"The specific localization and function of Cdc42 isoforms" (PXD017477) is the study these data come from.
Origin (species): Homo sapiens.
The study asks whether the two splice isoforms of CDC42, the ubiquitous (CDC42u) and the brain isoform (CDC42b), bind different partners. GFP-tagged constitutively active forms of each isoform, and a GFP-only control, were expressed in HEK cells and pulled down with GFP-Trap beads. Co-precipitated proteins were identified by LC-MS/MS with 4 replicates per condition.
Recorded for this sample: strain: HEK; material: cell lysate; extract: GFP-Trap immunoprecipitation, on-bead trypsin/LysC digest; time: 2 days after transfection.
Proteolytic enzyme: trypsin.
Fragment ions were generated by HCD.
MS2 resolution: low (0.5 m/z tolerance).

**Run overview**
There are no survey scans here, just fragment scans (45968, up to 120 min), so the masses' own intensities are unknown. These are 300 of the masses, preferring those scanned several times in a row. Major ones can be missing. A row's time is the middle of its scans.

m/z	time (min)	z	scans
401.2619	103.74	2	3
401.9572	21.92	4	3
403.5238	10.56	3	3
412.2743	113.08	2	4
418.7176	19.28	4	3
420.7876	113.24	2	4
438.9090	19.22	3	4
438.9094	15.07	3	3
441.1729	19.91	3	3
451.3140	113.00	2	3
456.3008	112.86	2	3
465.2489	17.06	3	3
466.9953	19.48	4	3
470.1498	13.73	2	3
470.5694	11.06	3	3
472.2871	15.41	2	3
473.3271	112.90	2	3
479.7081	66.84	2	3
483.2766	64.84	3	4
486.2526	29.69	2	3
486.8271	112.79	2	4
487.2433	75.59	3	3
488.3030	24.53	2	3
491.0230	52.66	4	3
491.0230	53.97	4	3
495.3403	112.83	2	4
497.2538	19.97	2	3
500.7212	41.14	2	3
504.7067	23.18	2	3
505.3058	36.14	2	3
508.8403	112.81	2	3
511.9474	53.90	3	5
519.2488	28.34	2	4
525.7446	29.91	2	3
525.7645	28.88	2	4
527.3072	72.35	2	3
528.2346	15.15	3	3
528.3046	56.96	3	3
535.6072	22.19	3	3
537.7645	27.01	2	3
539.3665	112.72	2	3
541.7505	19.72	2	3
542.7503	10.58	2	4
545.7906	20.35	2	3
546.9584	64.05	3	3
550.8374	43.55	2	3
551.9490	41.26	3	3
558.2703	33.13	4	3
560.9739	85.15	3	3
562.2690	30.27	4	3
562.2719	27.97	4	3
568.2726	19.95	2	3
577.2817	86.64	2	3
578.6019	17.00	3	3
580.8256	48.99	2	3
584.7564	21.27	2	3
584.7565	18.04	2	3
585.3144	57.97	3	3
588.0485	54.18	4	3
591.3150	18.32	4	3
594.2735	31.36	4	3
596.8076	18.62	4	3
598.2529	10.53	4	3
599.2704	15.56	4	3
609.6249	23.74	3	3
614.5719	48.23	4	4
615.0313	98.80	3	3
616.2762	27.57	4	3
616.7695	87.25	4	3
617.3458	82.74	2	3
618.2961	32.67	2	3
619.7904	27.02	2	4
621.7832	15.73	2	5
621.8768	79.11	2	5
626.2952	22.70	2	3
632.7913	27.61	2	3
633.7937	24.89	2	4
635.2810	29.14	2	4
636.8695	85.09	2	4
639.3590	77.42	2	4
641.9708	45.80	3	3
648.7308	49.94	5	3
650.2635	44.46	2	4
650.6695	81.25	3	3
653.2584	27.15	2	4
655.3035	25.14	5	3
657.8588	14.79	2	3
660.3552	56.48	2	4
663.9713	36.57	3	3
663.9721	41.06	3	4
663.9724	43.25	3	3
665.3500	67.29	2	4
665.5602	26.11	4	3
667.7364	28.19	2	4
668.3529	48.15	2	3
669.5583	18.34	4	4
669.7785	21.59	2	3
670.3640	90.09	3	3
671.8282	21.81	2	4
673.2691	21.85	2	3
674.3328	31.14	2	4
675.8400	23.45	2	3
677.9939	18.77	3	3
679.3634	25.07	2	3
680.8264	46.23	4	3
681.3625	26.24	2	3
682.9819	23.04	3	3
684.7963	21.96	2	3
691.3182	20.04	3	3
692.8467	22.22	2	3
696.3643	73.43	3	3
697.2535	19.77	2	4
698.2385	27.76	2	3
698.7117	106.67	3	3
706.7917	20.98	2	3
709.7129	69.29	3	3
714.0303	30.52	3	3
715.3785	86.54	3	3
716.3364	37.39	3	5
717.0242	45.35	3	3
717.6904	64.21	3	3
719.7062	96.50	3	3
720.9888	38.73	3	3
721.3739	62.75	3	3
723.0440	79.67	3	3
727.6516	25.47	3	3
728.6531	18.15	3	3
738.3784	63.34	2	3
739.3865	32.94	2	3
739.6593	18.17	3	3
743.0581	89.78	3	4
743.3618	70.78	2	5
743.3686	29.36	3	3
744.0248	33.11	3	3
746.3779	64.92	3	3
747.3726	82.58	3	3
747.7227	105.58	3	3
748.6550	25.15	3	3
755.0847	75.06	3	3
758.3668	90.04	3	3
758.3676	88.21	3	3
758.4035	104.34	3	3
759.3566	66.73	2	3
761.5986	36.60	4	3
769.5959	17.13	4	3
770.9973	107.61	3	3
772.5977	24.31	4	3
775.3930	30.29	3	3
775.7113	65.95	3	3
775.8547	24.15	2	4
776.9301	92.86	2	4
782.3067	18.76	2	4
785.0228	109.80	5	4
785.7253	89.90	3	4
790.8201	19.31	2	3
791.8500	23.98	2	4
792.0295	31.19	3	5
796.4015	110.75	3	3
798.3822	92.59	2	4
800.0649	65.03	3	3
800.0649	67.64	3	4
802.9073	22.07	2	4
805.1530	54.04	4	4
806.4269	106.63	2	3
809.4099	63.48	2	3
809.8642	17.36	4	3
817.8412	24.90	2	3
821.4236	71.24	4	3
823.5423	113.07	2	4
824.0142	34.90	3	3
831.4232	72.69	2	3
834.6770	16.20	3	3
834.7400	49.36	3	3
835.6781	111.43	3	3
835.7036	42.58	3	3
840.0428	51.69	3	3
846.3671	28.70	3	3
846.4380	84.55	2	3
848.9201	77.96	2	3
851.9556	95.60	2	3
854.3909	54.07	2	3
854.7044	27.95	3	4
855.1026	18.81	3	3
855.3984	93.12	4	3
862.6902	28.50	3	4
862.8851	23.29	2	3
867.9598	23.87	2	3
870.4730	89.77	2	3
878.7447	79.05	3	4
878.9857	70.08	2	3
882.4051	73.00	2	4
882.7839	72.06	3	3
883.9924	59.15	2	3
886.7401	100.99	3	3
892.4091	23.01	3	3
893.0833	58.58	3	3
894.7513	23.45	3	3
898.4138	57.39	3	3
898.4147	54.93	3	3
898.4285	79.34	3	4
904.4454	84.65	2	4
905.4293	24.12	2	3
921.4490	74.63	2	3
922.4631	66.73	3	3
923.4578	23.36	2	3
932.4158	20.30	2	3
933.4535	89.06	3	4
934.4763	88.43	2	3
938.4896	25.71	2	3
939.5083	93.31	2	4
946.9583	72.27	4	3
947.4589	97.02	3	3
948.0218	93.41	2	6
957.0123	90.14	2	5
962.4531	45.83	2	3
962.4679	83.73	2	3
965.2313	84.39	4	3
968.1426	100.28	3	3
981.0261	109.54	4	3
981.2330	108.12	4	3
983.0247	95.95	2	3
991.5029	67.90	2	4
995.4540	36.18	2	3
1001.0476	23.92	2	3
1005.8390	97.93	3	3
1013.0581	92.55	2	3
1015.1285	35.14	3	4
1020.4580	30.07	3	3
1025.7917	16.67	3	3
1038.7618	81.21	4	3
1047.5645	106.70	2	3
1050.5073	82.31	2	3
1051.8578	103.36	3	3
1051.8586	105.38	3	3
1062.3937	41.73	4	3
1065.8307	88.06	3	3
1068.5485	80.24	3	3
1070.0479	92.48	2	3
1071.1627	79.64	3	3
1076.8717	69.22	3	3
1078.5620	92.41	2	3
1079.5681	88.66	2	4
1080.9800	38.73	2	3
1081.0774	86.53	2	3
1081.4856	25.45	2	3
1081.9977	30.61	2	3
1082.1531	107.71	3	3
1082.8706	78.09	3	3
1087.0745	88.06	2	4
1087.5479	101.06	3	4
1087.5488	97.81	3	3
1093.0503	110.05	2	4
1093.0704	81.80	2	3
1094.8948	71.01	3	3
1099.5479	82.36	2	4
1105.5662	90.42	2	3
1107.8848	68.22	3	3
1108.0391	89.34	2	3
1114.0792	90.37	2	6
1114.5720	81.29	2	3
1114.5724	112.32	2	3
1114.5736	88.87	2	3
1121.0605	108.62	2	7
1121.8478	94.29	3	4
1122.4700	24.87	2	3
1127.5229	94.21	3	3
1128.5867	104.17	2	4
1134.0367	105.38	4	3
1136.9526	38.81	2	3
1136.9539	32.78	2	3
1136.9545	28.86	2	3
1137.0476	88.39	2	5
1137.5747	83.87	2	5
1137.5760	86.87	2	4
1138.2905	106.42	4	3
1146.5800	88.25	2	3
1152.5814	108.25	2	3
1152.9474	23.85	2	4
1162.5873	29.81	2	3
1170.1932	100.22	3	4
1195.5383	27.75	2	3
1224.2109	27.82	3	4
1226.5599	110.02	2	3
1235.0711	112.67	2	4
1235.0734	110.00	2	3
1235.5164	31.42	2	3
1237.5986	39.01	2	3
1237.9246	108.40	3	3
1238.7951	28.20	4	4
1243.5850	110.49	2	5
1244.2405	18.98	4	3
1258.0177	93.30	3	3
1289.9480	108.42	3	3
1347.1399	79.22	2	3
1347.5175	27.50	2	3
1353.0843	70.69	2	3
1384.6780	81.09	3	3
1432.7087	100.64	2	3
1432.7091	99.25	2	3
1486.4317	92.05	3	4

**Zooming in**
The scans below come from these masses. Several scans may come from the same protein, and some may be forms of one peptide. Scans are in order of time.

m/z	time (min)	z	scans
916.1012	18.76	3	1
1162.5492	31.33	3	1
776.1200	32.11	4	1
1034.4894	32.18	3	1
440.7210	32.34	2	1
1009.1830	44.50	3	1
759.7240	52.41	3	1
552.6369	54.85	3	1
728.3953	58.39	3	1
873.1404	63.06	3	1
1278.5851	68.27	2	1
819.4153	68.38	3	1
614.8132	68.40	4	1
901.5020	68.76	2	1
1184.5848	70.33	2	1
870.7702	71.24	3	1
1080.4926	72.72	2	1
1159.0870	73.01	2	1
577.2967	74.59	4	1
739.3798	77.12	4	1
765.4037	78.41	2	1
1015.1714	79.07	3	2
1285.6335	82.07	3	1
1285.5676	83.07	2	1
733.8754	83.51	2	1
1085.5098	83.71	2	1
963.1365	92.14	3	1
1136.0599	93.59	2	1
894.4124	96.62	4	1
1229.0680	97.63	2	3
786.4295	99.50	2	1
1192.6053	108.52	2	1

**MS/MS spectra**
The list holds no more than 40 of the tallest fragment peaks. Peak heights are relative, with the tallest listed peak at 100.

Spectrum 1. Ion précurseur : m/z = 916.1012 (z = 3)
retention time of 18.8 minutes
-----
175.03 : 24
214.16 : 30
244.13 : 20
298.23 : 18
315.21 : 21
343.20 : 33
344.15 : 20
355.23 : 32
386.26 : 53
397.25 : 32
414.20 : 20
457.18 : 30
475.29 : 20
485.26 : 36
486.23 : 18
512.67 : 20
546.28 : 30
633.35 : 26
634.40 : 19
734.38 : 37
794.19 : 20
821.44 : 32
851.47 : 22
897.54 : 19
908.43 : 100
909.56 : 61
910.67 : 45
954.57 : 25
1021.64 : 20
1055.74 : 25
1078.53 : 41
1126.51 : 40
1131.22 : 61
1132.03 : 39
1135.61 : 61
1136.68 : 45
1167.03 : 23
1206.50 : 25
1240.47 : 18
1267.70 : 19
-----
Putative IDs: {"VNEAAPEKPQDDSGTAGGISSTSASVNR via the M+1 peak": 0.75, "VNEAAPEKPQ(deam)DDSGTAGGISSTSASVNR": 0.15, "none of these": 0.10}
Source protein: E3 ubiquitin-protein ligase UBR4 (UBR4, Q5T4S7)
Peak identities (best match): 175.03: y1 | 475.29: y4 | 546.28: y5 | 633.35: y6 | 734.38: y7 | 821.44: y8 | 908.43: y9 | 1021.64: y10 | 1078.53: y11 | 1135.61: y12 | 1206.50: y13 | 1131.22: y23^2+ | 1167.03: y24^2+ | 214.16: b2 | 343.20: b3 | 414.20: b4 | 485.26: b5 | 315.21: a3 | 386.26: a4 | 909.56: y9 13C | 1136.68: y12 13C

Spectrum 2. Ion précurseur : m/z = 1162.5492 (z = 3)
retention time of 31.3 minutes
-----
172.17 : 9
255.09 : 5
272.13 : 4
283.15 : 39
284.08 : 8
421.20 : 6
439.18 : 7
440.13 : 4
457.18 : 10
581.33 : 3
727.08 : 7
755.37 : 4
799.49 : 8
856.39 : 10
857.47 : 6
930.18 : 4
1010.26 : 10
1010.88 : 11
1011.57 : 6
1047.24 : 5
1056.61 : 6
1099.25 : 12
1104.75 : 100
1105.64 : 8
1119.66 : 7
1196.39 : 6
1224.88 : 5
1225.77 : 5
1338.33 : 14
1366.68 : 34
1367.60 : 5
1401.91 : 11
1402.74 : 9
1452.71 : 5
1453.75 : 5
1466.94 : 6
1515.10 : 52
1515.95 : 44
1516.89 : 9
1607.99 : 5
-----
Putative IDs: {"SSPGQPEAGPEGAQERPSQ(deam)AAPAVEAEGPGSSQAPR": 0.40, "SSPGQPEAGPEGAQ(deam)ERPSQAAPAVEAEGPGSSQAPR": 0.35, "SSPGQPEAGPEGAQERPSQAAPAVEAEGPGSSQAPR via the M+1 peak": 0.05, "none of these": 0.20}
Source protein: Alpha-taxilin (TXLNA, P40222), if the peptide is right
Peak identities (best match): 172.17: y3^2+ | 799.49: y8 | 856.39: y9 | 1056.61: y11 | 1452.71: y15 | 727.08: y15^2+ | 1338.33: y27^2+ | 1366.68: y28^2+ | 1401.91: y29^2+ | 1466.94: y30^2+ | 1515.10: y31^2+ | 1010.88: y31^3+ | 1104.75: y34^3+ | 457.18: b5 | 439.18: b5-H2O | 857.47: y9 13C | 1453.75: y15 13C

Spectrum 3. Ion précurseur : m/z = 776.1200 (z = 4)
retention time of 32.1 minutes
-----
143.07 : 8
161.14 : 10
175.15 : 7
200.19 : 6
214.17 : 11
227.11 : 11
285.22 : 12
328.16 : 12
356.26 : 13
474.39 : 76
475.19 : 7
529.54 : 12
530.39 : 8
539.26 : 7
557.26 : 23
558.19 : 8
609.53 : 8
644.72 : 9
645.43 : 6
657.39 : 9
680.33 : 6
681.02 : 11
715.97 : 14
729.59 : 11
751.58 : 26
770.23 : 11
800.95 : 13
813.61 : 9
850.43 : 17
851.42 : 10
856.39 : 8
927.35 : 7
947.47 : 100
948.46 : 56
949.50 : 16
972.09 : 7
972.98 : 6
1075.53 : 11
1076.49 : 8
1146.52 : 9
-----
Putative IDs: {"GMPETTQPDKQCGQVAAAAAAQPPASHGPER": 0.90}
Source protein: BAG family molecular chaperone regulator 3 (BAG3, O95817)
Peak identities: 175.15: y1 | 850.43: y8 | 947.47: y9 | 474.39: y9^2+ | 1075.53: y10 | 1146.52: y11 | 609.53: y12^2+ | 680.33: y14^2+ | 972.09: y29^3+ | 161.14: a2 | 715.97: y15^2+ or y22^3+ | 751.58: y16^2+ or b14^2+ | 800.95: y17^2+ or b15^2+ | 851.42: y8 13C | 948.46: y9 13C | 1076.49: y10 13C

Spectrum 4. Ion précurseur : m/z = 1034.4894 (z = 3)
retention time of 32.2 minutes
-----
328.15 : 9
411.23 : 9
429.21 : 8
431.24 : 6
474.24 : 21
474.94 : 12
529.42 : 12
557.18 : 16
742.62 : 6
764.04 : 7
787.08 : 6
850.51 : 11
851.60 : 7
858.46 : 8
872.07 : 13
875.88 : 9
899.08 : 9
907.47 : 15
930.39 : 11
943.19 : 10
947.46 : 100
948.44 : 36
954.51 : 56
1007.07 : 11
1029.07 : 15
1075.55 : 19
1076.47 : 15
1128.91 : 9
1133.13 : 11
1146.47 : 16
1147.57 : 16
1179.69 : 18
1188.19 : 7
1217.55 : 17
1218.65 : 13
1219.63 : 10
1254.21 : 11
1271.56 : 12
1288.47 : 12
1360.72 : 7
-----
The same neutral mass as scan 3, in a different charge state and at about the same time. Shared peaks include scan 3's y8, y9, y9^2+, y10 and y11.
Putative IDs: {"GMPETTQPDKQCGQVAAAAAAQPPASHGPER": 0.90}
Source protein: BAG family molecular chaperone regulator 3 (BAG3, O95817)
Peak identities: 850.51: y8 | 947.46: y9 | 474.24: y9^2+ | 1075.55: y10 | 1146.47: y11 | 1217.55: y12 | 1288.47: y13 | 872.07: b17^2+ | 907.47: b18^2+ | 943.19: b19^2+ | 1254.21: b26^2+ | 930.39: y9-NH3 | 1271.56: y13-NH3 | 851.60: y8 13C | 948.44: y9 13C | 1076.47: y10 13C | 1218.65: y12 13C

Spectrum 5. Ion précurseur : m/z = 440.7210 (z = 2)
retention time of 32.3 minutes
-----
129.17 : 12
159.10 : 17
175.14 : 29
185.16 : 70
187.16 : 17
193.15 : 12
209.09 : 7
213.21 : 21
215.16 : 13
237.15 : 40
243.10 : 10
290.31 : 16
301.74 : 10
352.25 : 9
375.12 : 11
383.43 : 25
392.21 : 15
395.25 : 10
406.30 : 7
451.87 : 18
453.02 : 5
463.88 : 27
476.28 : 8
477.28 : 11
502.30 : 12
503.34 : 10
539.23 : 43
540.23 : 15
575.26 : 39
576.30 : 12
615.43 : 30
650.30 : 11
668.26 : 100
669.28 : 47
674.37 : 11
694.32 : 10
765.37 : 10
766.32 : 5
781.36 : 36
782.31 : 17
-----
Putative IDs: {"VLEFNCR": 0.90}
Source protein: Trifunctional purine biosynthetic protein adenosine-3 (GART, P22102)
Peak identities: 175.14: y1 | 392.21: y3 | 539.23: y4 | 668.26: y5 | 781.36: y6 | 213.21: b2 | 375.12: y3-NH3 | 650.30: y5-H2O | 185.16: a2 | 540.23: y4 13C | 669.28: y5 13C | 782.31: y6 13C

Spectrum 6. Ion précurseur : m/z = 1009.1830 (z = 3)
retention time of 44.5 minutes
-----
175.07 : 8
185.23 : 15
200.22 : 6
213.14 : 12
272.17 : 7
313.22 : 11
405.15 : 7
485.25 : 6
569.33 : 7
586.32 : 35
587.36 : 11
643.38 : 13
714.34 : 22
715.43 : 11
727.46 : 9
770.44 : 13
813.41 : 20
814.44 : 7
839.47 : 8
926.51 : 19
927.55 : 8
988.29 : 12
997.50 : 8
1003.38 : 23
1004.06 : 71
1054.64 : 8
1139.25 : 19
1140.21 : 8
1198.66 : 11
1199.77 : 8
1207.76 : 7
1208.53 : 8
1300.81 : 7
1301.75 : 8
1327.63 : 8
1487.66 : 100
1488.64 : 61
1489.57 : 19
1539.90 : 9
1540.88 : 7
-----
Putative IDs: {"QAILGEHPSSFRHDGYGSHGPLLPLPSR": 0.90}
Source protein: Heterogeneous nuclear ribonucleoprotein L-like (HNRNPLL, Q8WVV9)
Peak identities: 175.07: y1 | 569.33: y5 | 727.46: y20^3+ | 1139.25: y21^2+ | 1207.76: y22^2+ | 1300.81: y24^2+ | 200.22: b2 | 313.22: b3 | 1198.66: y22-H2O^2+

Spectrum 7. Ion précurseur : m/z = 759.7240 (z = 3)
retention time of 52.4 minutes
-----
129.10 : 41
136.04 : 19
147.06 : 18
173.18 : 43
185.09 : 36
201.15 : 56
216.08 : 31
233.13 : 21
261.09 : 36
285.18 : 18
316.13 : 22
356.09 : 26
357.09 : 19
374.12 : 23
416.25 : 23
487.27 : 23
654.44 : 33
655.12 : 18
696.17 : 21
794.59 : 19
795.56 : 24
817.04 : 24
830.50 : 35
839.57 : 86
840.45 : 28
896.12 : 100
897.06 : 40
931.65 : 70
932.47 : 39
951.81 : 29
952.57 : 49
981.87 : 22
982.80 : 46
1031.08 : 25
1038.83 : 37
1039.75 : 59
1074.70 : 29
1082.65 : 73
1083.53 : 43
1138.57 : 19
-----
Putative IDs: {"ISNTAISISDHTALAQFCKEK": 0.90}
Source protein: Trifunctional purine biosynthetic protein adenosine-3 (GART, P22102)
Peak identities: 147.06: y1 | 654.44: y5 | 1138.57: y10 | 696.17: y12^2+ | 839.57: y15^2+ | 896.12: y16^2+ | 931.65: y17^2+ | 981.87: y18^2+ | 655.12: y18^3+ | 1038.83: y19^2+ | 1082.65: y20^2+ | 201.15: b2 | 416.25: b4 | 487.27: b5 | 129.10: y1-H2O | 173.18: a2

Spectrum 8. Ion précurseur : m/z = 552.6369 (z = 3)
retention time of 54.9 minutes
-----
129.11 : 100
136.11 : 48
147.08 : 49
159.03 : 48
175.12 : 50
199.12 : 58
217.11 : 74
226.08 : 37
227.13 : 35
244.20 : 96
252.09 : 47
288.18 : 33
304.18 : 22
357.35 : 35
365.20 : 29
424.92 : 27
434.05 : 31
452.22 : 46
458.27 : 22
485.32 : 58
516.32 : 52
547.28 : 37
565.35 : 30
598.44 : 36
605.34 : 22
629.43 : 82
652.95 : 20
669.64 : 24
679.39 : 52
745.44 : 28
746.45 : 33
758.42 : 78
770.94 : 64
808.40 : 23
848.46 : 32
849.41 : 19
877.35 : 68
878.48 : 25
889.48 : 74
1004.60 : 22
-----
Putative IDs: {"HNLSLNECFIKLPK": 0.90}
Source protein: Forkhead box protein F1 (FOXF1, Q12946) (or a close relative)
Peak identities: 147.08: y1 | 244.20: y2 | 357.35: y3 | 485.32: y4 | 598.44: y5 | 745.44: y6 | 848.46: y7 | 424.92: y7^2+ | 252.09: b2 | 365.20: b3 | 452.22: b4 | 565.35: b5 | 679.39: b6 | 808.40: b7 | 434.05: b11^3+ | 129.11: y1-H2O | 849.41: y7 13C

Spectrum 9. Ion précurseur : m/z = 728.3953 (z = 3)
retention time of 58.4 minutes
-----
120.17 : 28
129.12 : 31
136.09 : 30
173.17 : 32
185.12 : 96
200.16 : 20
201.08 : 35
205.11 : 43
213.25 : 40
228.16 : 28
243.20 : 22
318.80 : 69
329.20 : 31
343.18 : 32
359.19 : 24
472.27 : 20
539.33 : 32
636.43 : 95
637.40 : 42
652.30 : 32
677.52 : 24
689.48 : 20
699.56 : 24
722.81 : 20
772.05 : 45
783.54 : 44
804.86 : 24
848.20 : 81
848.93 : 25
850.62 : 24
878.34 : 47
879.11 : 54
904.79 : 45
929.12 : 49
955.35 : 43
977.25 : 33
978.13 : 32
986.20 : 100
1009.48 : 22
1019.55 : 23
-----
Putative IDs: {"VLNTGSDVEEAVADALKKPAR": 0.90}
Source protein: CLIP-associating protein 2 (CLASP2, O75122)
Peak identities: 343.18: y3 | 783.54: y7 | 699.56: y13^2+ | 878.34: y17^2+ | 929.12: y18^2+ | 986.20: y19^2+ | 213.25: b2 | 243.20: b5^2+ | 228.16: y2-H2O | 185.12: a2 | 722.81: parent-H2O^3+

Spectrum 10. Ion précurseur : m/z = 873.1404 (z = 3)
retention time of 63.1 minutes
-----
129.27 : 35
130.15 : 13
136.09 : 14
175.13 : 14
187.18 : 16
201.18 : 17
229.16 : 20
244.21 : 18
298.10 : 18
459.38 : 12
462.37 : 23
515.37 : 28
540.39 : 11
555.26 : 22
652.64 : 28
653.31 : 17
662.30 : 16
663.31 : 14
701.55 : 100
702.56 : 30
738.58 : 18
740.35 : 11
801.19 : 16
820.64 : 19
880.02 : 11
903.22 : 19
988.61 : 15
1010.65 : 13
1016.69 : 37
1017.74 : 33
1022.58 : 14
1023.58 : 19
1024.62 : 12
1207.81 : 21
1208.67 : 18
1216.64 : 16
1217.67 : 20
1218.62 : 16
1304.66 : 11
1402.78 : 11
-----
Putative IDs: {"VEVKVPPAPVPCPPPSPGPSAVPSSPK": 0.90}
Source protein: BAG family molecular chaperone regulator 3 (BAG3, O95817)
Peak identities: 244.21: y2 | 515.37: y5 | 1023.58: y11 | 1207.81: y13 | 1304.66: y14 | 653.31: y14^2+ | 701.55: y15^2+ | 229.16: b2 | 555.26: b5 | 820.64: b8 | 459.38: b9^2+ | 1016.69: b10 | 1216.64: b12 | 129.27: y1-H2O | 201.18: a2 | 988.61: a10 | 1024.62: y11 13C | 1208.67: y13 13C

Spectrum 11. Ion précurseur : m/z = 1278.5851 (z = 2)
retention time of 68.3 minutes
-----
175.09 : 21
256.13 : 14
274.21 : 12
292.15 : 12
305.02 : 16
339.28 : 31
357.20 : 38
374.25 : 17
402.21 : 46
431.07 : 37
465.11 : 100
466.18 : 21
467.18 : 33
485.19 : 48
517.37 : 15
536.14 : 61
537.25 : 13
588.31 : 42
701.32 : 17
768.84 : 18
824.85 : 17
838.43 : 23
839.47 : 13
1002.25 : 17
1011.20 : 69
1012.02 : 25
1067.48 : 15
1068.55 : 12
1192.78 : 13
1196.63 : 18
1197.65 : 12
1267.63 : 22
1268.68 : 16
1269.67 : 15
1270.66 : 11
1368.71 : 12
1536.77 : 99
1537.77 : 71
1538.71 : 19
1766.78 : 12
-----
Putative IDs: {"[+42.0106]-MMCGAPSATQPATAETQHIADQVR": 0.90}
Source protein: Cystatin-B (CSTB, P04080)
Peak identities: 175.09: y1 | 274.21: y2 | 402.21: y3 | 517.37: y4 | 588.31: y5 | 701.32: y6 | 838.43: y7 | 1067.48: y9 | 1196.63: y10 | 1267.63: y11 | 1368.71: y12 | 1536.77: y14 | 768.84: y14^2+ | 1011.20: y19^2+ | 305.02: b2 | 465.11: b4 | 536.14: b5 | 256.13: y2-H2O | 1002.25: b10-H2O or y19-H2O^2+ | 466.18: b4 13C | 537.25: b5 13C | 839.47: y7 13C | 1068.55: y9 13C | 1197.65: y10 13C | 1268.68: y11 13C | 1537.77: y14 13C

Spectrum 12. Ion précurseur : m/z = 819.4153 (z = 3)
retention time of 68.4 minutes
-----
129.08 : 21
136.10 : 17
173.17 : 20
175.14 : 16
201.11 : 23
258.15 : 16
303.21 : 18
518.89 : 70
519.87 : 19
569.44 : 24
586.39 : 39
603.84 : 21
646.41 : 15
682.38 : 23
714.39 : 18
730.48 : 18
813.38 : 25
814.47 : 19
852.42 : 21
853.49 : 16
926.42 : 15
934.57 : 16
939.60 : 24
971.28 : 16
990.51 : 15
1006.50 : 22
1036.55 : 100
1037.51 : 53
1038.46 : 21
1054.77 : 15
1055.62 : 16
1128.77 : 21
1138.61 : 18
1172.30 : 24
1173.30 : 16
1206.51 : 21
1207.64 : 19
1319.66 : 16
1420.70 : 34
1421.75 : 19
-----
Putative IDs: {"ISFELMREPCITPSGITYDRK": 0.90}
Source protein: E3 ubiquitin-protein ligase CHIP (STUB1, Q9UNE7)
Peak identities: 303.21: y2 | 682.38: y5 | 852.42: y7 | 939.60: y8 | 1036.55: y9 | 518.89: y9^2+ | 569.44: y10^2+ | 990.51: y17^2+ | 1128.77: y19^2+ | 1172.30: y20^2+ | 201.11: b2 | 1006.50: b8 | 1206.51: b10 | 603.84: b10^2+ | 1319.66: b11 | 1420.70: b12 | 129.08: y1-H2O | 173.17: a2 | 813.38: parent-H2O^3+ | 136.10: imm(Y) | 1037.51: y9 13C | 1207.64: b10 13C | 1421.75: b12 13C

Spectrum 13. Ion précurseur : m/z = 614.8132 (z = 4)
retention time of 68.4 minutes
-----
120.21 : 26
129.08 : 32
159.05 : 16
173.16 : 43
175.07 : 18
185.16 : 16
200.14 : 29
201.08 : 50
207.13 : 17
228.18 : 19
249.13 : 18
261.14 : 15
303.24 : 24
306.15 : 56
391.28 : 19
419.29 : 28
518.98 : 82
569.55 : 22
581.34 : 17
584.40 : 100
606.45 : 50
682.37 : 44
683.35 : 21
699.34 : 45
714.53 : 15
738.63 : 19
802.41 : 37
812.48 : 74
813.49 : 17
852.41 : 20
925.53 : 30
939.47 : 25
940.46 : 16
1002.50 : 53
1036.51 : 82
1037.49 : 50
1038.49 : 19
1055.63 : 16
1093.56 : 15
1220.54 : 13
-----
The same neutral mass as scan 12, in a different charge state and at about the same time. Shared peaks include that scan's b2, y2, y5, y7, y8, y9, y9^2+ and y10^2+.
Putative IDs: {"ISFELMREPCITPSGITYDRK": 0.90}
Source protein: E3 ubiquitin-protein ligase CHIP (STUB1, Q9UNE7)
Peak identities: 303.24: y2 | 581.34: y4 | 682.37: y5 | 852.41: y7 | 939.47: y8 | 1036.51: y9 | 518.98: y9^2+ | 569.55: y10^2+ | 201.08: b2 | 129.08: y1-H2O | 173.16: a2 | 120.21: imm(F) | 683.35: y5 13C | 940.46: y8 13C | 1037.49: y9 13C

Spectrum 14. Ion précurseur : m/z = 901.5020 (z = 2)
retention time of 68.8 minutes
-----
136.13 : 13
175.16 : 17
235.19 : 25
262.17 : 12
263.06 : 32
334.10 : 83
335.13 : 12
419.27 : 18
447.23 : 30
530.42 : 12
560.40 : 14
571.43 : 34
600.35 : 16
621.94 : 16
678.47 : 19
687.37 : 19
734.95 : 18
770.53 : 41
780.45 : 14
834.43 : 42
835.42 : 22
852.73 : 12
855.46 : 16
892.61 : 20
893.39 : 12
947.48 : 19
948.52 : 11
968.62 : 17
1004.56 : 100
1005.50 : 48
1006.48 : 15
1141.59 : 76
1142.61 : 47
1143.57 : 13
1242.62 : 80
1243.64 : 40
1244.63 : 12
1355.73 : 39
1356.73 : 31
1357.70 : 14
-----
Putative IDs: {"VYAILTHGIFSGPAISR": 0.99}
Source protein: Ribose-phosphate pyrophosphokinase 1 (PRPS1, P60891) (or a close relative)
Peak identities: 175.16: y1 | 262.17: y2 | 600.35: y6 | 687.37: y7 | 834.43: y8 | 947.48: y9 | 1004.56: y10 | 1141.59: y11 | 571.43: y11^2+ | 1242.62: y12 | 621.94: y12^2+ | 1355.73: y13 | 678.47: y13^2+ | 734.95: y14^2+ | 770.53: y15^2+ | 263.06: b2 | 334.10: b3 | 447.23: b4 | 560.40: b5 | 855.46: b8 | 968.62: b9 | 780.45: b7-H2O | 235.19: a2 | 419.27: a4 | 892.61: parent-H2O^2+ | 136.13: imm(Y) | 835.42: y8 13C | 948.52: y9 13C | 1005.50: y10 13C | 1142.61: y11 13C | 1243.64: y12 13C

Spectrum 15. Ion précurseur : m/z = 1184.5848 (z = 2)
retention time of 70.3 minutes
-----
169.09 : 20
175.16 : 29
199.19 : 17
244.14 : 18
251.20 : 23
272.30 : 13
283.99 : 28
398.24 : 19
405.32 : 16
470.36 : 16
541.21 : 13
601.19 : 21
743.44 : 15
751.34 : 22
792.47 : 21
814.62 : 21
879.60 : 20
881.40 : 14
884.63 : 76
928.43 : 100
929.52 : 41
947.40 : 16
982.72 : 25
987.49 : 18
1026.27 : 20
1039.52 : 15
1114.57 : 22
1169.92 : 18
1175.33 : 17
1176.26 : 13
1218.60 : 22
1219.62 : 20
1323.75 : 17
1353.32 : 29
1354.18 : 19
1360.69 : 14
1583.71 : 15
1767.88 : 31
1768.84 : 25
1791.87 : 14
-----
Putative IDs: {"SMVSPVPSPTGTISVPNSCPASPR": 0.90}
Source protein: Forkhead box protein K1 (FOXK1, P85037)
Peak identities: 175.16: y1 | 272.30: y2 | 928.43: y9 | 1114.57: y11 | 1583.71: y16 | 792.47: y16^2+ | 1767.88: y18 | 884.63: y18^2+ | 982.72: y20^2+ | 1026.27: y21^2+ | 405.32: b4 | 601.19: b6 | 1323.75: b14-H2O | 929.52: y9 13C | 1768.84: y18 13C

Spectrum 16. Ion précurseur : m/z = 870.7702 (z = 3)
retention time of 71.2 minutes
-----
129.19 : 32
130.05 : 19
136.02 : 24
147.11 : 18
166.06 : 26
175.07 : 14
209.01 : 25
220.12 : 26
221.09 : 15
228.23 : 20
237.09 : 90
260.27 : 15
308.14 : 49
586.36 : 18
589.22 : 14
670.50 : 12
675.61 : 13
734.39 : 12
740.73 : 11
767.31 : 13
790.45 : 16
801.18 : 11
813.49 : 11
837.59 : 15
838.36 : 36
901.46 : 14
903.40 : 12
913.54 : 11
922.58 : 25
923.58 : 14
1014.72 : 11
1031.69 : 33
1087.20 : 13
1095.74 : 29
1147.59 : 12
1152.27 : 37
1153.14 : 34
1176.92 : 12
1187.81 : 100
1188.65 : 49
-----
Putative IDs: {"VHAIQCDVRDPDMVQNTVSELIK": 0.90}
Source protein: 2,4-dienoyl-CoA reductase [(3E)-enoyl-CoA-producing], mitochondrial (DECR1, Q16698)
Peak identities: 147.11: y1 | 260.27: y2 | 589.22: y5 | 903.40: y8 | 922.58: y16^2+ | 1095.74: y19^2+ | 1152.27: y20^2+ | 1187.81: y21^2+ | 237.09: b2 | 308.14: b3 | 767.31: b7 | 675.61: b12^2+ | 790.45: b14^2+ | 129.19: y1-H2O | 670.50: y6-H2O | 913.54: y16-H2O^2+ | 740.73: b13^2+ or b20-H2O^3+ | 1031.69: y18^2+ or y9

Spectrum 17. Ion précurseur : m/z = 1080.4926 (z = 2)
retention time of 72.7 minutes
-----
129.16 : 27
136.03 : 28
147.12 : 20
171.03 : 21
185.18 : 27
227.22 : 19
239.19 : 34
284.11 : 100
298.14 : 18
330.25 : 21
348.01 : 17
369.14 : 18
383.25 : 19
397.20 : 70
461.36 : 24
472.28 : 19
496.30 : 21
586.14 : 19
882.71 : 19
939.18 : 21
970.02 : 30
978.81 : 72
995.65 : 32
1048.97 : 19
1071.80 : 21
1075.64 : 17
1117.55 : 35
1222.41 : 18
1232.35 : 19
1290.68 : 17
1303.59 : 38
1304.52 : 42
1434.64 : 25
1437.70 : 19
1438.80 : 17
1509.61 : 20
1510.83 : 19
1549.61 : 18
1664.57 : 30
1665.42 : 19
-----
Putative IDs: {"VAILVDDM[+15.9949]ADTCGTICHAAD[-18.0106]K": 0.15, "VAILVDDM[+15.9949]AD[-18.0106]TCGTICHAADK": 0.05, "VAILVDDMADTCGT[-18.0106]ICH[+15.9949]AADK": 0.05, "none of these": 0.75}
Source protein: Ribose-phosphate pyrophosphokinase 1 (PRPS1, P60891) (or a close relative), if the peptide is right
Peak identities (best match): 147.12: y1 | 1434.64: y14 | 1549.61: y15 | 1664.57: y16 | 939.18: y18^2+ | 995.65: y19^2+ | 171.03: b2 | 284.11: b3 | 397.20: b4 | 496.30: b5 | 298.14: y3-NH3 | 369.14: y4-NH3 or a4 | 1665.42: y16 13C

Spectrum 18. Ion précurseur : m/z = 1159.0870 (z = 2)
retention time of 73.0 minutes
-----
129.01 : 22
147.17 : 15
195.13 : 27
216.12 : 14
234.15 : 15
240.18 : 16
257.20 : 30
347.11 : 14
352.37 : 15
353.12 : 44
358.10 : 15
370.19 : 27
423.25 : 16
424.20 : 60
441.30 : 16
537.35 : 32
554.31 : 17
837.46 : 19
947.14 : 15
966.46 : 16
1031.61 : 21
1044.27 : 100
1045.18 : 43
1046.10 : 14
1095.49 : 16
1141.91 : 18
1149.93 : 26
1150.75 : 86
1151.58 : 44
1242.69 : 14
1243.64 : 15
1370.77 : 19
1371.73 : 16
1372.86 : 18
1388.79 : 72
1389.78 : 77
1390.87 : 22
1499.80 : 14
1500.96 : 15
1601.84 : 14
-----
Putative IDs: {"QQLALYTEKFEEFQNTLSK": 0.99}
Source protein: Alpha-taxilin (TXLNA, P40222)
Peak identities: 147.17: y1 | 234.15: y2 | 347.11: y3 | 837.46: y7 | 966.46: y8 | 1095.49: y9 | 1242.69: y10 | 1370.77: y11 | 1499.80: y12 | 257.20: b2 | 370.19: b3 | 441.30: b4 | 554.31: b5 | 216.12: y2-H2O | 240.18: b2-NH3 | 353.12: b3-NH3 | 423.25: b4-H2O | 424.20: b4-NH3 | 537.35: b5-NH3 | 1149.93: parent-H2O^2+ | 1371.73: y11 13C | 1500.96: y12 13C

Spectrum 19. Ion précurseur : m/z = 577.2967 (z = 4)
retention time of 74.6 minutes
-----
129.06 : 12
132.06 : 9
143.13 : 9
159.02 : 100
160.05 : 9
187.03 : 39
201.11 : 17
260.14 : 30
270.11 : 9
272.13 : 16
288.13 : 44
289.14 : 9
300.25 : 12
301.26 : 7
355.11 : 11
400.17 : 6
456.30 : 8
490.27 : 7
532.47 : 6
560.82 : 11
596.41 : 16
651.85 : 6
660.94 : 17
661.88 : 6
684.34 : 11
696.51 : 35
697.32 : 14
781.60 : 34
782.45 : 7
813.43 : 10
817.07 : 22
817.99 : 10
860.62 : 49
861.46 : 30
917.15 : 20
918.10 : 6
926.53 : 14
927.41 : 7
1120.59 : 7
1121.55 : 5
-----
Putative IDs: {"SVTWISAGLAEAGHLEGHCLVR": 0.90}
Source protein: F-box only protein 22 (FBXO22, Q8NEZ5)
Peak identities: 490.27: y4 | 684.34: y6 | 813.43: y7 | 926.53: y8 | 532.47: y9^2+ | 1120.59: y10 | 560.82: y10^2+ | 596.41: y11^2+ | 660.94: y12^2+ | 696.51: y13^2+ | 781.60: y15^2+ | 817.07: y16^2+ | 860.62: y17^2+ | 917.15: y18^2+ | 187.03: b2 | 288.13: b3 | 651.85: y12-H2O^2+ | 270.11: b3-H2O | 456.30: b4-H2O | 260.14: a3 | 159.02: imm(W) | 927.41: y8 13C | 1121.55: y10 13C

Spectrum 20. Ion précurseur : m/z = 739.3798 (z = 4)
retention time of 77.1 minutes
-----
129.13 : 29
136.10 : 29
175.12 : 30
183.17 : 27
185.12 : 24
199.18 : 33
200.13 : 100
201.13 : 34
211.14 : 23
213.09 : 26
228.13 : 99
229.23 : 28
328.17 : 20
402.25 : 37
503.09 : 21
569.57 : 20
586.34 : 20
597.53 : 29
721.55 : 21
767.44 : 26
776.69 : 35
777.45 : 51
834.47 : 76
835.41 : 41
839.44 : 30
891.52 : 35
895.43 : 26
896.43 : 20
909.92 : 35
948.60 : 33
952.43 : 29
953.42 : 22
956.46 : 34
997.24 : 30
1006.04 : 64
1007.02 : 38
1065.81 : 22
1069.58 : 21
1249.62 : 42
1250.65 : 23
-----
Putative IDs: {"NLNLNAALHPDEIN(deam)IEILNDSHTPGTK": 0.40, "NLNLNAALHPDEINIEILNDSHTPGTK via the M+1 peak": 0.25, "NLNLN(deam)AALHPDEINIEILNDSHTPGTK": 0.10, "none of these": 0.25}
Source protein: Ubiquitin carboxyl-terminal hydrolase 16 (USP16, Q9Y5T5), if the peptide is right
Peak identities (best match): 402.25: y4 | 503.09: y5 | 956.46: y9 | 1069.58: y10 | 891.52: y16^2+ | 997.24: y18^2+ | 1065.81: y19^2+ | 834.47: y23^3+ | 909.92: y25^3+ | 228.13: b2 | 129.13: y1-H2O | 211.14: b2-NH3 | 200.13: a2

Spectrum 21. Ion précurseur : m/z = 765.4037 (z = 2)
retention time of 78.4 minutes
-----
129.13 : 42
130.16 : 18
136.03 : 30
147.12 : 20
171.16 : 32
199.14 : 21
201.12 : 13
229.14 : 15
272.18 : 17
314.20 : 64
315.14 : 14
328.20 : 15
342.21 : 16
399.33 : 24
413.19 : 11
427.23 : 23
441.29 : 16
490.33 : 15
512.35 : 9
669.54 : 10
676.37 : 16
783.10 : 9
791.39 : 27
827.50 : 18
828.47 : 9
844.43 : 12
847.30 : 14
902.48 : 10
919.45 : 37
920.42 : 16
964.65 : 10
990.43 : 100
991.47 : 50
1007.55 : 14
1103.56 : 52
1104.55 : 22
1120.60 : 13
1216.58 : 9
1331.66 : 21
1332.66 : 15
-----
Putative IDs: {"VVDLLAQDADIVCR": 0.90}
Source protein: Adenylosuccinate synthetase isozyme 2 (ADSS2, P30520)
Peak identities: 490.33: y4 | 676.37: y6 | 791.39: y7 | 919.45: y8 | 990.43: y9 | 1103.56: y10 | 1216.58: y11 | 1331.66: y12 | 199.14: b2 | 314.20: b3 | 427.23: b4 | 902.48: y8-NH3 | 171.16: a2 | 399.33: a4 | 512.35: a5 | 920.42: y8 13C | 991.47: y9 13C | 1104.55: y10 13C | 1332.66: y12 13C

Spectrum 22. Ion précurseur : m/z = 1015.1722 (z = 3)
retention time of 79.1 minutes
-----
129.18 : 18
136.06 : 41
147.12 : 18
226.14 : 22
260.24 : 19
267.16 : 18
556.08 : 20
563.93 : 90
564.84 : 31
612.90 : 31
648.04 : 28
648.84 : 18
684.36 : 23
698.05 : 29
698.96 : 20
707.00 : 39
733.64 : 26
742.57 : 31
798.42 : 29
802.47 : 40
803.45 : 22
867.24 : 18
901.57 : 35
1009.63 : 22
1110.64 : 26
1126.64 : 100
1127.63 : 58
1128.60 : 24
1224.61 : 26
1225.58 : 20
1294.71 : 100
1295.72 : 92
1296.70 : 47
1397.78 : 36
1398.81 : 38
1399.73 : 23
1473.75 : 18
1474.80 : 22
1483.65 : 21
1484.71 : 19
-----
Putative IDs: {"RLLEGDGGPNTGGMGAYCPAPQVSNDLLLK": 0.90}
Source protein: Trifunctional purine biosynthetic protein adenosine-3 (GART, P22102)
Peak identities: 147.12: y1 | 260.24: y2 | 802.47: y7 | 901.57: y8 | 1126.64: y10 | 563.93: y10^2+ | 1294.71: y12 | 648.04: y12^2+ | 1397.78: y13 | 684.36: b6 | 798.42: b8 | 1110.64: b11 | 556.08: b11^2+ | 1224.61: b13 | 612.90: b13^2+ | 707.00: b15^2+ | 1483.65: b16 | 742.57: b16^2+ | 698.05: b15-H2O^2+ | 733.64: b16-H2O^2+ | 129.18: a1 or y1-H2O | 136.06: imm(Y) | 803.45: y7 13C | 1127.63: y10 13C | 1225.58: b13 13C | 1295.72: y12 13C | 1398.81: y13 13C | 1484.71: b16 13C

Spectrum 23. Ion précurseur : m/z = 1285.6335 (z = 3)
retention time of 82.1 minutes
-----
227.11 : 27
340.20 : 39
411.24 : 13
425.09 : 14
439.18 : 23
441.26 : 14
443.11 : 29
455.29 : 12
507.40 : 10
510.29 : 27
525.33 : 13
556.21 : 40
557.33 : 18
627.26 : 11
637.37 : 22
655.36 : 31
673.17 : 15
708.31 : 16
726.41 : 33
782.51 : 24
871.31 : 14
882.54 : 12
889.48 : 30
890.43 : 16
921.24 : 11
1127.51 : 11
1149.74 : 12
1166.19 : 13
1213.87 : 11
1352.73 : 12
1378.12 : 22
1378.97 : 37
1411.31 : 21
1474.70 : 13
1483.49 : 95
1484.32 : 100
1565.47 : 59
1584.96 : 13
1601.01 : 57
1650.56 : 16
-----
Putative IDs: {"DTPELVAYPLPQASSSYMHGGNPSGSVVMVSGLHQLK via the M+1 peak": 0.35, "DTPELVAYPLPQASSSYMHGGN(deam)PSGSVVMVSGLHQLK": 0.25, "DTPELVAYPLPQ(deam)ASSSYMHGGNPSGSVVMVSGLHQLK": 0.10, "none of these": 0.30}
Source protein: Heterogeneous nuclear ribonucleoprotein L-like (HNRNPLL, Q8WVV9), if the peptide is right
Peak identities (best match): 525.33: y4 | 782.51: y7 | 441.26: y8^2+ | 1378.12: y27^2+ | 1483.49: y29^2+ | 443.11: b4 | 556.21: b5 | 655.36: b6 | 726.41: b7 | 889.48: b8 | 637.37: b6-H2O | 708.31: b7-H2O | 1149.74: b22-H2O^2+ | 557.33: b5 13C | 890.43: b8 13C

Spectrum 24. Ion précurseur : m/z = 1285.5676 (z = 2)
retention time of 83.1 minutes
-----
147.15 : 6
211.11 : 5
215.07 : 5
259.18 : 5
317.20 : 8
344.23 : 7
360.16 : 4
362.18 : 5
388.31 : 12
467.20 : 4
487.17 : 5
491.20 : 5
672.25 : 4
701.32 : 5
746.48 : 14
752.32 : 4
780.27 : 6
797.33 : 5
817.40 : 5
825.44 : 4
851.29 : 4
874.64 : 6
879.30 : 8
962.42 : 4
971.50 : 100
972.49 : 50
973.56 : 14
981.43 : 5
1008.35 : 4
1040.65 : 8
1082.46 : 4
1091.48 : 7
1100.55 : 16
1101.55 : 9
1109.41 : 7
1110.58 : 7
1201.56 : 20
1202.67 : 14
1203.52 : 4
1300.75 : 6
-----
Putative IDs: unassigned

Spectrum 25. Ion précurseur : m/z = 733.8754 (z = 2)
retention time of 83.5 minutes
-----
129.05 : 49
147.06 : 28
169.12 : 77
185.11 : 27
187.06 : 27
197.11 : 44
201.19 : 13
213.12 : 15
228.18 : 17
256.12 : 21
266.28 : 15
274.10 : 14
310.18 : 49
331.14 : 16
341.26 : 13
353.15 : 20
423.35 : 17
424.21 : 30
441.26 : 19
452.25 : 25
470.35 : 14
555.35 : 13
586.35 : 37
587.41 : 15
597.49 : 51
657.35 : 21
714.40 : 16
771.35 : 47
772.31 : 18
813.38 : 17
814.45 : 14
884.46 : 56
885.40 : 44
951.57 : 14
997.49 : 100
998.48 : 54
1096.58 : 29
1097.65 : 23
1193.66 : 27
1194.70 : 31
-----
Putative IDs: {"EGSPVLLNCLMYK": 0.90}
Source protein: Dolichyl-diphosphooligosaccharide--protein glycosyltransferase subunit STT3A (STT3A, P46977)
Peak identities: 147.06: y1 | 310.18: y2 | 441.26: y3 | 657.35: y5 | 771.35: y6 | 884.46: y7 | 997.49: y8 | 1096.58: y9 | 1193.66: y10 | 597.49: y10^2+ | 187.06: b2 | 274.10: b3 | 470.35: b5 | 129.05: y1-H2O | 424.21: y3-NH3 | 169.12: b2-H2O | 256.12: b3-H2O | 353.15: b4-H2O | 452.25: b5-H2O | 555.35: a6 | 772.31: y6 13C | 998.48: y8 13C | 1097.65: y9 13C

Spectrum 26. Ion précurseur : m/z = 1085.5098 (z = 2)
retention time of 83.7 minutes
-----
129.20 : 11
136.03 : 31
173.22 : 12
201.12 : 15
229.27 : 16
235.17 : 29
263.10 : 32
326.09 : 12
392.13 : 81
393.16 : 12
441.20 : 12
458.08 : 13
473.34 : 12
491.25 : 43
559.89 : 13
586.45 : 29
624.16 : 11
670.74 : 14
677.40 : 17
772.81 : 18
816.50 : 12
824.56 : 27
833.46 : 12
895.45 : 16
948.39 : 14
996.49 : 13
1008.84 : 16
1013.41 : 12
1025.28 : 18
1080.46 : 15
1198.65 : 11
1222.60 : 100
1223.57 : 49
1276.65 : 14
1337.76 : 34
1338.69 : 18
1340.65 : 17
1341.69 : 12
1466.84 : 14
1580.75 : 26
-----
Putative IDs: {"VYEVVNEDPETAFCTLANR": 0.90}
Source protein: Ubiquitin carboxyl-terminal hydrolase 16 (USP16, Q9Y5T5)
Peak identities: 473.34: y4 | 677.40: y6 | 824.56: y7 | 895.45: y8 | 996.49: y9 | 1222.60: y11 | 1337.76: y12 | 1466.84: y13 | 1580.75: y14 | 263.10: b2 | 392.13: b3 | 491.25: b4 | 833.46: b7 | 948.39: b8 | 816.50: b7-NH3 | 235.17: a2 | 136.03: imm(Y) | 393.16: b3 13C | 1223.57: y11 13C | 1338.69: y12 13C

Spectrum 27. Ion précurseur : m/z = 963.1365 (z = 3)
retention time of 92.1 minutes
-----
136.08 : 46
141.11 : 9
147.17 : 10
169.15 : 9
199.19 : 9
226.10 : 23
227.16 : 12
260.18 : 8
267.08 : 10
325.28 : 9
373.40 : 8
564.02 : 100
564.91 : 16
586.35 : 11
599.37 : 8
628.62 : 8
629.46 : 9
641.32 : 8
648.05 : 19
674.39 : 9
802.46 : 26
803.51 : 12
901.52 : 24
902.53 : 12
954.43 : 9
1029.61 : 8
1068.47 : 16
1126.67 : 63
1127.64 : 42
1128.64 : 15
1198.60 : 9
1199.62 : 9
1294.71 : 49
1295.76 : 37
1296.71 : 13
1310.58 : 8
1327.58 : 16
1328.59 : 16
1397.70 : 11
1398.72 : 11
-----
Relative to scan 22, this peptide measures about 156.11 Da lighter. Recurring here: that scan's y2, y7, y8, y10, y10^2+, y12, y12^2+ and y13. Shifted by that mass, divided by the ion's charge: scan 22's b11 to 954.43 (b10 here), b13 to 1068.47 (b12 here), b15^2+ to 628.62 (b14^2+ here), b16 to 1327.58 (b15 here).
Putative IDs: {"LLEGDGGPNTGGMGAYCPAPQVSNDLLLK": 0.90}
Source protein: Trifunctional purine biosynthetic protein adenosine-3 (GART, P22102)
Peak identities: 147.17: y1 | 260.18: y2 | 373.40: y3 | 802.46: y7 | 901.52: y8 | 1029.61: y9 | 1126.67: y10 | 564.02: y10^2+ | 599.37: y11^2+ | 1294.71: y12 | 648.05: y12^2+ | 1397.70: y13 | 954.43: b10 | 1068.47: b12 | 1199.62: b13 | 628.62: b14^2+ | 1327.58: b15 | 1310.58: b15-NH3 | 199.19: a2 | 136.08: imm(Y) | 803.51: y7 13C | 902.53: y8 13C | 1127.64: y10 13C | 1295.76: y12 13C | 1328.59: b15 13C | 1398.72: y13 13C

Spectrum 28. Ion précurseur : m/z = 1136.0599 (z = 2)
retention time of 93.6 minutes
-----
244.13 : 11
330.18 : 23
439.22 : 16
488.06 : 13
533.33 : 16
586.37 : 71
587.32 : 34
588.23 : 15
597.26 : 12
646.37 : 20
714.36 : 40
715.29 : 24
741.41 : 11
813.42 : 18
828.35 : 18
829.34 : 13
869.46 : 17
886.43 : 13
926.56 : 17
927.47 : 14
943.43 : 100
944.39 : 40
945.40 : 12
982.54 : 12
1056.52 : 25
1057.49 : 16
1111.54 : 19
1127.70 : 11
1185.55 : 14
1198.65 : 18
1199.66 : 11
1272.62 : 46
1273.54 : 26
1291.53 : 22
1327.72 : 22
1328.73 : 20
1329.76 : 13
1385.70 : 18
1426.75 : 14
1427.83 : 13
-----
Putative IDs: {"TLDLSNNQLSEIPAELADCPK": 0.90}
Source protein: Leucine-rich repeat-containing protein 47 (LRRC47, Q8N1G4)
Peak identities: 244.13: y2 | 533.33: y5 | 646.37: y6 | 943.43: y9 | 1056.52: y10 | 1185.55: y11 | 1272.62: y12 | 1385.70: y13 | 330.18: b3 | 886.43: b8 | 828.35: y8-H2O | 741.41: b7-NH3 | 869.46: b8-NH3 | 982.54: b9-NH3 | 1198.65: b11-NH3 | 944.39: y9 13C | 1057.49: y10 13C | 1199.66: b11-NH3 13C | 1273.54: y12 13C

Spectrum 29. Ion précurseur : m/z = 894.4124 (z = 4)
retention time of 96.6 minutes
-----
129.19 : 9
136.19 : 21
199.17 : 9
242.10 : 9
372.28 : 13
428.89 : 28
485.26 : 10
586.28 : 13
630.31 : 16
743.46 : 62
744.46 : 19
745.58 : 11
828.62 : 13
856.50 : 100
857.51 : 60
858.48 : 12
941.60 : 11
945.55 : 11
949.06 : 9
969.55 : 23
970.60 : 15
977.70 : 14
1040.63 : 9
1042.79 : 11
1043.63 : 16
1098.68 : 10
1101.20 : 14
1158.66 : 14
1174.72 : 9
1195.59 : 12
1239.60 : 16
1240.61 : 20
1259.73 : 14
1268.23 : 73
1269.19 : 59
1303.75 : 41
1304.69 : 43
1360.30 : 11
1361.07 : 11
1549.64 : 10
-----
Putative IDs: {"RPYGVGLLIAGYDDM[+15.9949]GPHIFQTCPSANYFD[-18.0106]CR": 0.10, "RPYGVGLLIAGYDDM[+15.9949]GPHIFQT[-18.0106]CPSANYFDCR": 0.10, "RPYGVGLLIAGYDDM[+15.9949]GPHIFQTCPS[-18.0106]ANYFDCR": 0.05, "none of these": 0.75}
Source protein: Proteasome subunit alpha type-1 (PSMA1, P25786), if the peptide is right
Peak identities (best match): 1042.79: y18^2+ | 1239.60: y21^2+ | 1268.23: y22^2+ | 1303.75: y23^2+ | 1360.30: y24^2+ | 630.31: b6 | 743.46: b7 | 372.28: b7^2+ | 856.50: b8 | 428.89: b8^2+ | 485.26: b9^2+ | 1040.63: b10 | 1240.61: y11-H2O | 129.19: a1 | 969.55: b9 or y17^2+ | 136.19: imm(Y) | 744.46: b7 13C | 857.51: b8 13C

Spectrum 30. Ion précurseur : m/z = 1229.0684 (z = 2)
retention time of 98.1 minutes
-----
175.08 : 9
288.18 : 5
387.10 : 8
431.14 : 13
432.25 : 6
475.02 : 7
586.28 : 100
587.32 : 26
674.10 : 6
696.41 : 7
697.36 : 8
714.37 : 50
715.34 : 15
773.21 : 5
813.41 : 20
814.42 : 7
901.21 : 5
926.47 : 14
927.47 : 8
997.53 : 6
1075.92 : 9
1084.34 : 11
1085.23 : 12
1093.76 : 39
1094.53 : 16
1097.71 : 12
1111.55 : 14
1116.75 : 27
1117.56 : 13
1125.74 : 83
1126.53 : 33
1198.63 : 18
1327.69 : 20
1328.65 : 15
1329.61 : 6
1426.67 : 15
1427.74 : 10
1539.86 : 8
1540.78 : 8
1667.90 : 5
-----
Putative IDs: no reliable match

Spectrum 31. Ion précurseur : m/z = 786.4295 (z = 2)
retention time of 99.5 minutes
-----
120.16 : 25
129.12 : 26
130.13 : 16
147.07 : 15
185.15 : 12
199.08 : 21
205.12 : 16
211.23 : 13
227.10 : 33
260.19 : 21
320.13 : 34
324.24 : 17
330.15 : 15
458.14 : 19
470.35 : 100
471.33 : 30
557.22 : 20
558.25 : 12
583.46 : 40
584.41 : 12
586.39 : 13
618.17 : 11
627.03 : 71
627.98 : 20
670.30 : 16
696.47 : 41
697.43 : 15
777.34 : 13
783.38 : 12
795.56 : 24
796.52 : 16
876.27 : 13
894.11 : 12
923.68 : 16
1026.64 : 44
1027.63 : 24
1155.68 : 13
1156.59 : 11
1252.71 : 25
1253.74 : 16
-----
Putative IDs: {"FGDPECQVILPLLK": 0.90}
Source protein: Trifunctional purine biosynthetic protein adenosine-3 (GART, P22102)
Peak identities: 147.07: y1 | 260.19: y2 | 470.35: y4 | 583.46: y5 | 696.47: y6 | 795.56: y7 | 923.68: y8 | 1026.64: y9 | 1155.68: y10 | 1252.71: y11 | 627.03: y11^2+ | 205.12: b2 | 320.13: b3 | 876.27: b8 | 129.12: y1-H2O | 471.33: y4 13C | 584.41: y5 13C | 697.43: y6 13C | 796.52: y7 13C | 1027.63: y9 13C | 1156.59: y10 13C | 1253.74: y11 13C

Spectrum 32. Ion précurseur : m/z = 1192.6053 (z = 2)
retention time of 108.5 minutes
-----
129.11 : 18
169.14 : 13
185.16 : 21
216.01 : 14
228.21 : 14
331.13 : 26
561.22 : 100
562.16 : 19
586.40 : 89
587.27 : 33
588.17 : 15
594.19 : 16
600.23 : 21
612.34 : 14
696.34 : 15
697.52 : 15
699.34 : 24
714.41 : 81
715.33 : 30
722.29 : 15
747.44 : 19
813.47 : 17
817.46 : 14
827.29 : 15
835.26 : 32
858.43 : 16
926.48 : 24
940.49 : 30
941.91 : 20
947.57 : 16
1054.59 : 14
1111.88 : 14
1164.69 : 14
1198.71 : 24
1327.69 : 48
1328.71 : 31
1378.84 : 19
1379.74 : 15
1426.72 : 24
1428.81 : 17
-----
Putative IDs: {"QMALNATYIFNGLTVSVPGMEK": 0.60, "none of these": 0.40}
Source protein: Coatomer subunit gamma-2 (COPG2, Q9UBF2), if the peptide is right
Peak identities: 561.22: y5 | 747.44: y7 | 947.57: y9 | 1378.84: y13 | 331.13: b3 | 129.11: y1-H2O | 612.34: b6-NH3 | 562.16: y5 13C | 1379.74: y13 13C

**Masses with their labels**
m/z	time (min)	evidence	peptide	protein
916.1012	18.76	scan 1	VNEAAPEKPQDDSGTAGGISSTSASVNR via the M+1 peak (uncertain)	UBR4
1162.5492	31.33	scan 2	SSPGQPEAGPEGAQERPSQ(deam)AAPAVEAEGPGSSQAPR (only a guess)	TXLNA, if the peptide is right
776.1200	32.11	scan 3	GMPETTQPDKQCGQVAAAAAAQPPASHGPER	BAG3
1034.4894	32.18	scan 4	GMPETTQPDKQCGQVAAAAAAQPPASHGPER	BAG3
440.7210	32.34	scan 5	VLEFNCR	GART
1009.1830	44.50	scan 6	QAILGEHPSSFRHDGYGSHGPLLPLPSR	HNRNPLL
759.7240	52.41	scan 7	ISNTAISISDHTALAQFCKEK	GART
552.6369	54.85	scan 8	HNLSLNECFIKLPK	FOXF1 (or a close relative)
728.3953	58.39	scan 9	VLNTGSDVEEAVADALKKPAR	CLASP2
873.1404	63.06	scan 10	VEVKVPPAPVPCPPPSPGPSAVPSSPK	BAG3
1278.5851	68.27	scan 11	[+42.0106]-MMCGAPSATQPATAETQHIADQVR	CSTB
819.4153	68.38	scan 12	ISFELMREPCITPSGITYDRK	STUB1
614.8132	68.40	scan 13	ISFELMREPCITPSGITYDRK	STUB1
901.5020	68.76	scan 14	VYAILTHGIFSGPAISR	PRPS1 (or a close relative)
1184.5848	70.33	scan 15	SMVSPVPSPTGTISVPNSCPASPR	FOXK1
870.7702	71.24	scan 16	VHAIQCDVRDPDMVQNTVSELIK	DECR1
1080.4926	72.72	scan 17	VAILVDDM[+15.9949]ADTCGTICHAAD[-18.0106]K (only a guess)	PRPS1 (or a close relative), if the peptide is right
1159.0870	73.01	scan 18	QQLALYTEKFEEFQNTLSK	TXLNA
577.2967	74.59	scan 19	SVTWISAGLAEAGHLEGHCLVR	FBXO22
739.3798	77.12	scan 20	NLNLNAALHPDEIN(deam)IEILNDSHTPGTK (only a guess)	USP16, if the peptide is right
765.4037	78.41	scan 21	VVDLLAQDADIVCR	ADSS2
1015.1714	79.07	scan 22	RLLEGDGGPNTGGMGAYCPAPQVSNDLLLK	GART
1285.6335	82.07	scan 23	DTPELVAYPLPQASSSYMHGGNPSGSVVMVSGLHQLK via the M+1 peak (only a guess)	HNRNPLL, if the peptide is right
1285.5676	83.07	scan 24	not assigned	-
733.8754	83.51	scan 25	EGSPVLLNCLMYK	STT3A
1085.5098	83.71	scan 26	VYEVVNEDPETAFCTLANR	USP16
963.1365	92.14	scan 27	LLEGDGGPNTGGMGAYCPAPQVSNDLLLK	GART
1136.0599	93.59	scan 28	TLDLSNNQLSEIPAELADCPK	LRRC47
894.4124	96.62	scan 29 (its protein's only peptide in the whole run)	RPYGVGLLIAGYDDM[+15.9949]GPHIFQTCPSANYFD[-18.0106]CR (only a guess)	PSMA1, if the peptide is right (rests on one peptide)
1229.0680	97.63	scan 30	not assigned	-
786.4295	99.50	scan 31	FGDPECQVILPLLK	GART
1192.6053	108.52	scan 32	QMALNATYIFNGLTVSVPGMEK (uncertain)	COPG2, if the peptide is right

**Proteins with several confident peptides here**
- Scans 3, 4 and 10: 2 peptides of BAG family molecular chaperone regulator 3 (BAG3, O95817). These scans cover residues 140-170 and 362-388 of its 575 residues.
- Scans 5, 7, 22, 27 and 31: 5 peptides of Trifunctional purine biosynthetic protein adenosine-3 (GART, P22102). These scans cover residues 45-65, 220-249 and 286-306 of its 1010 residues.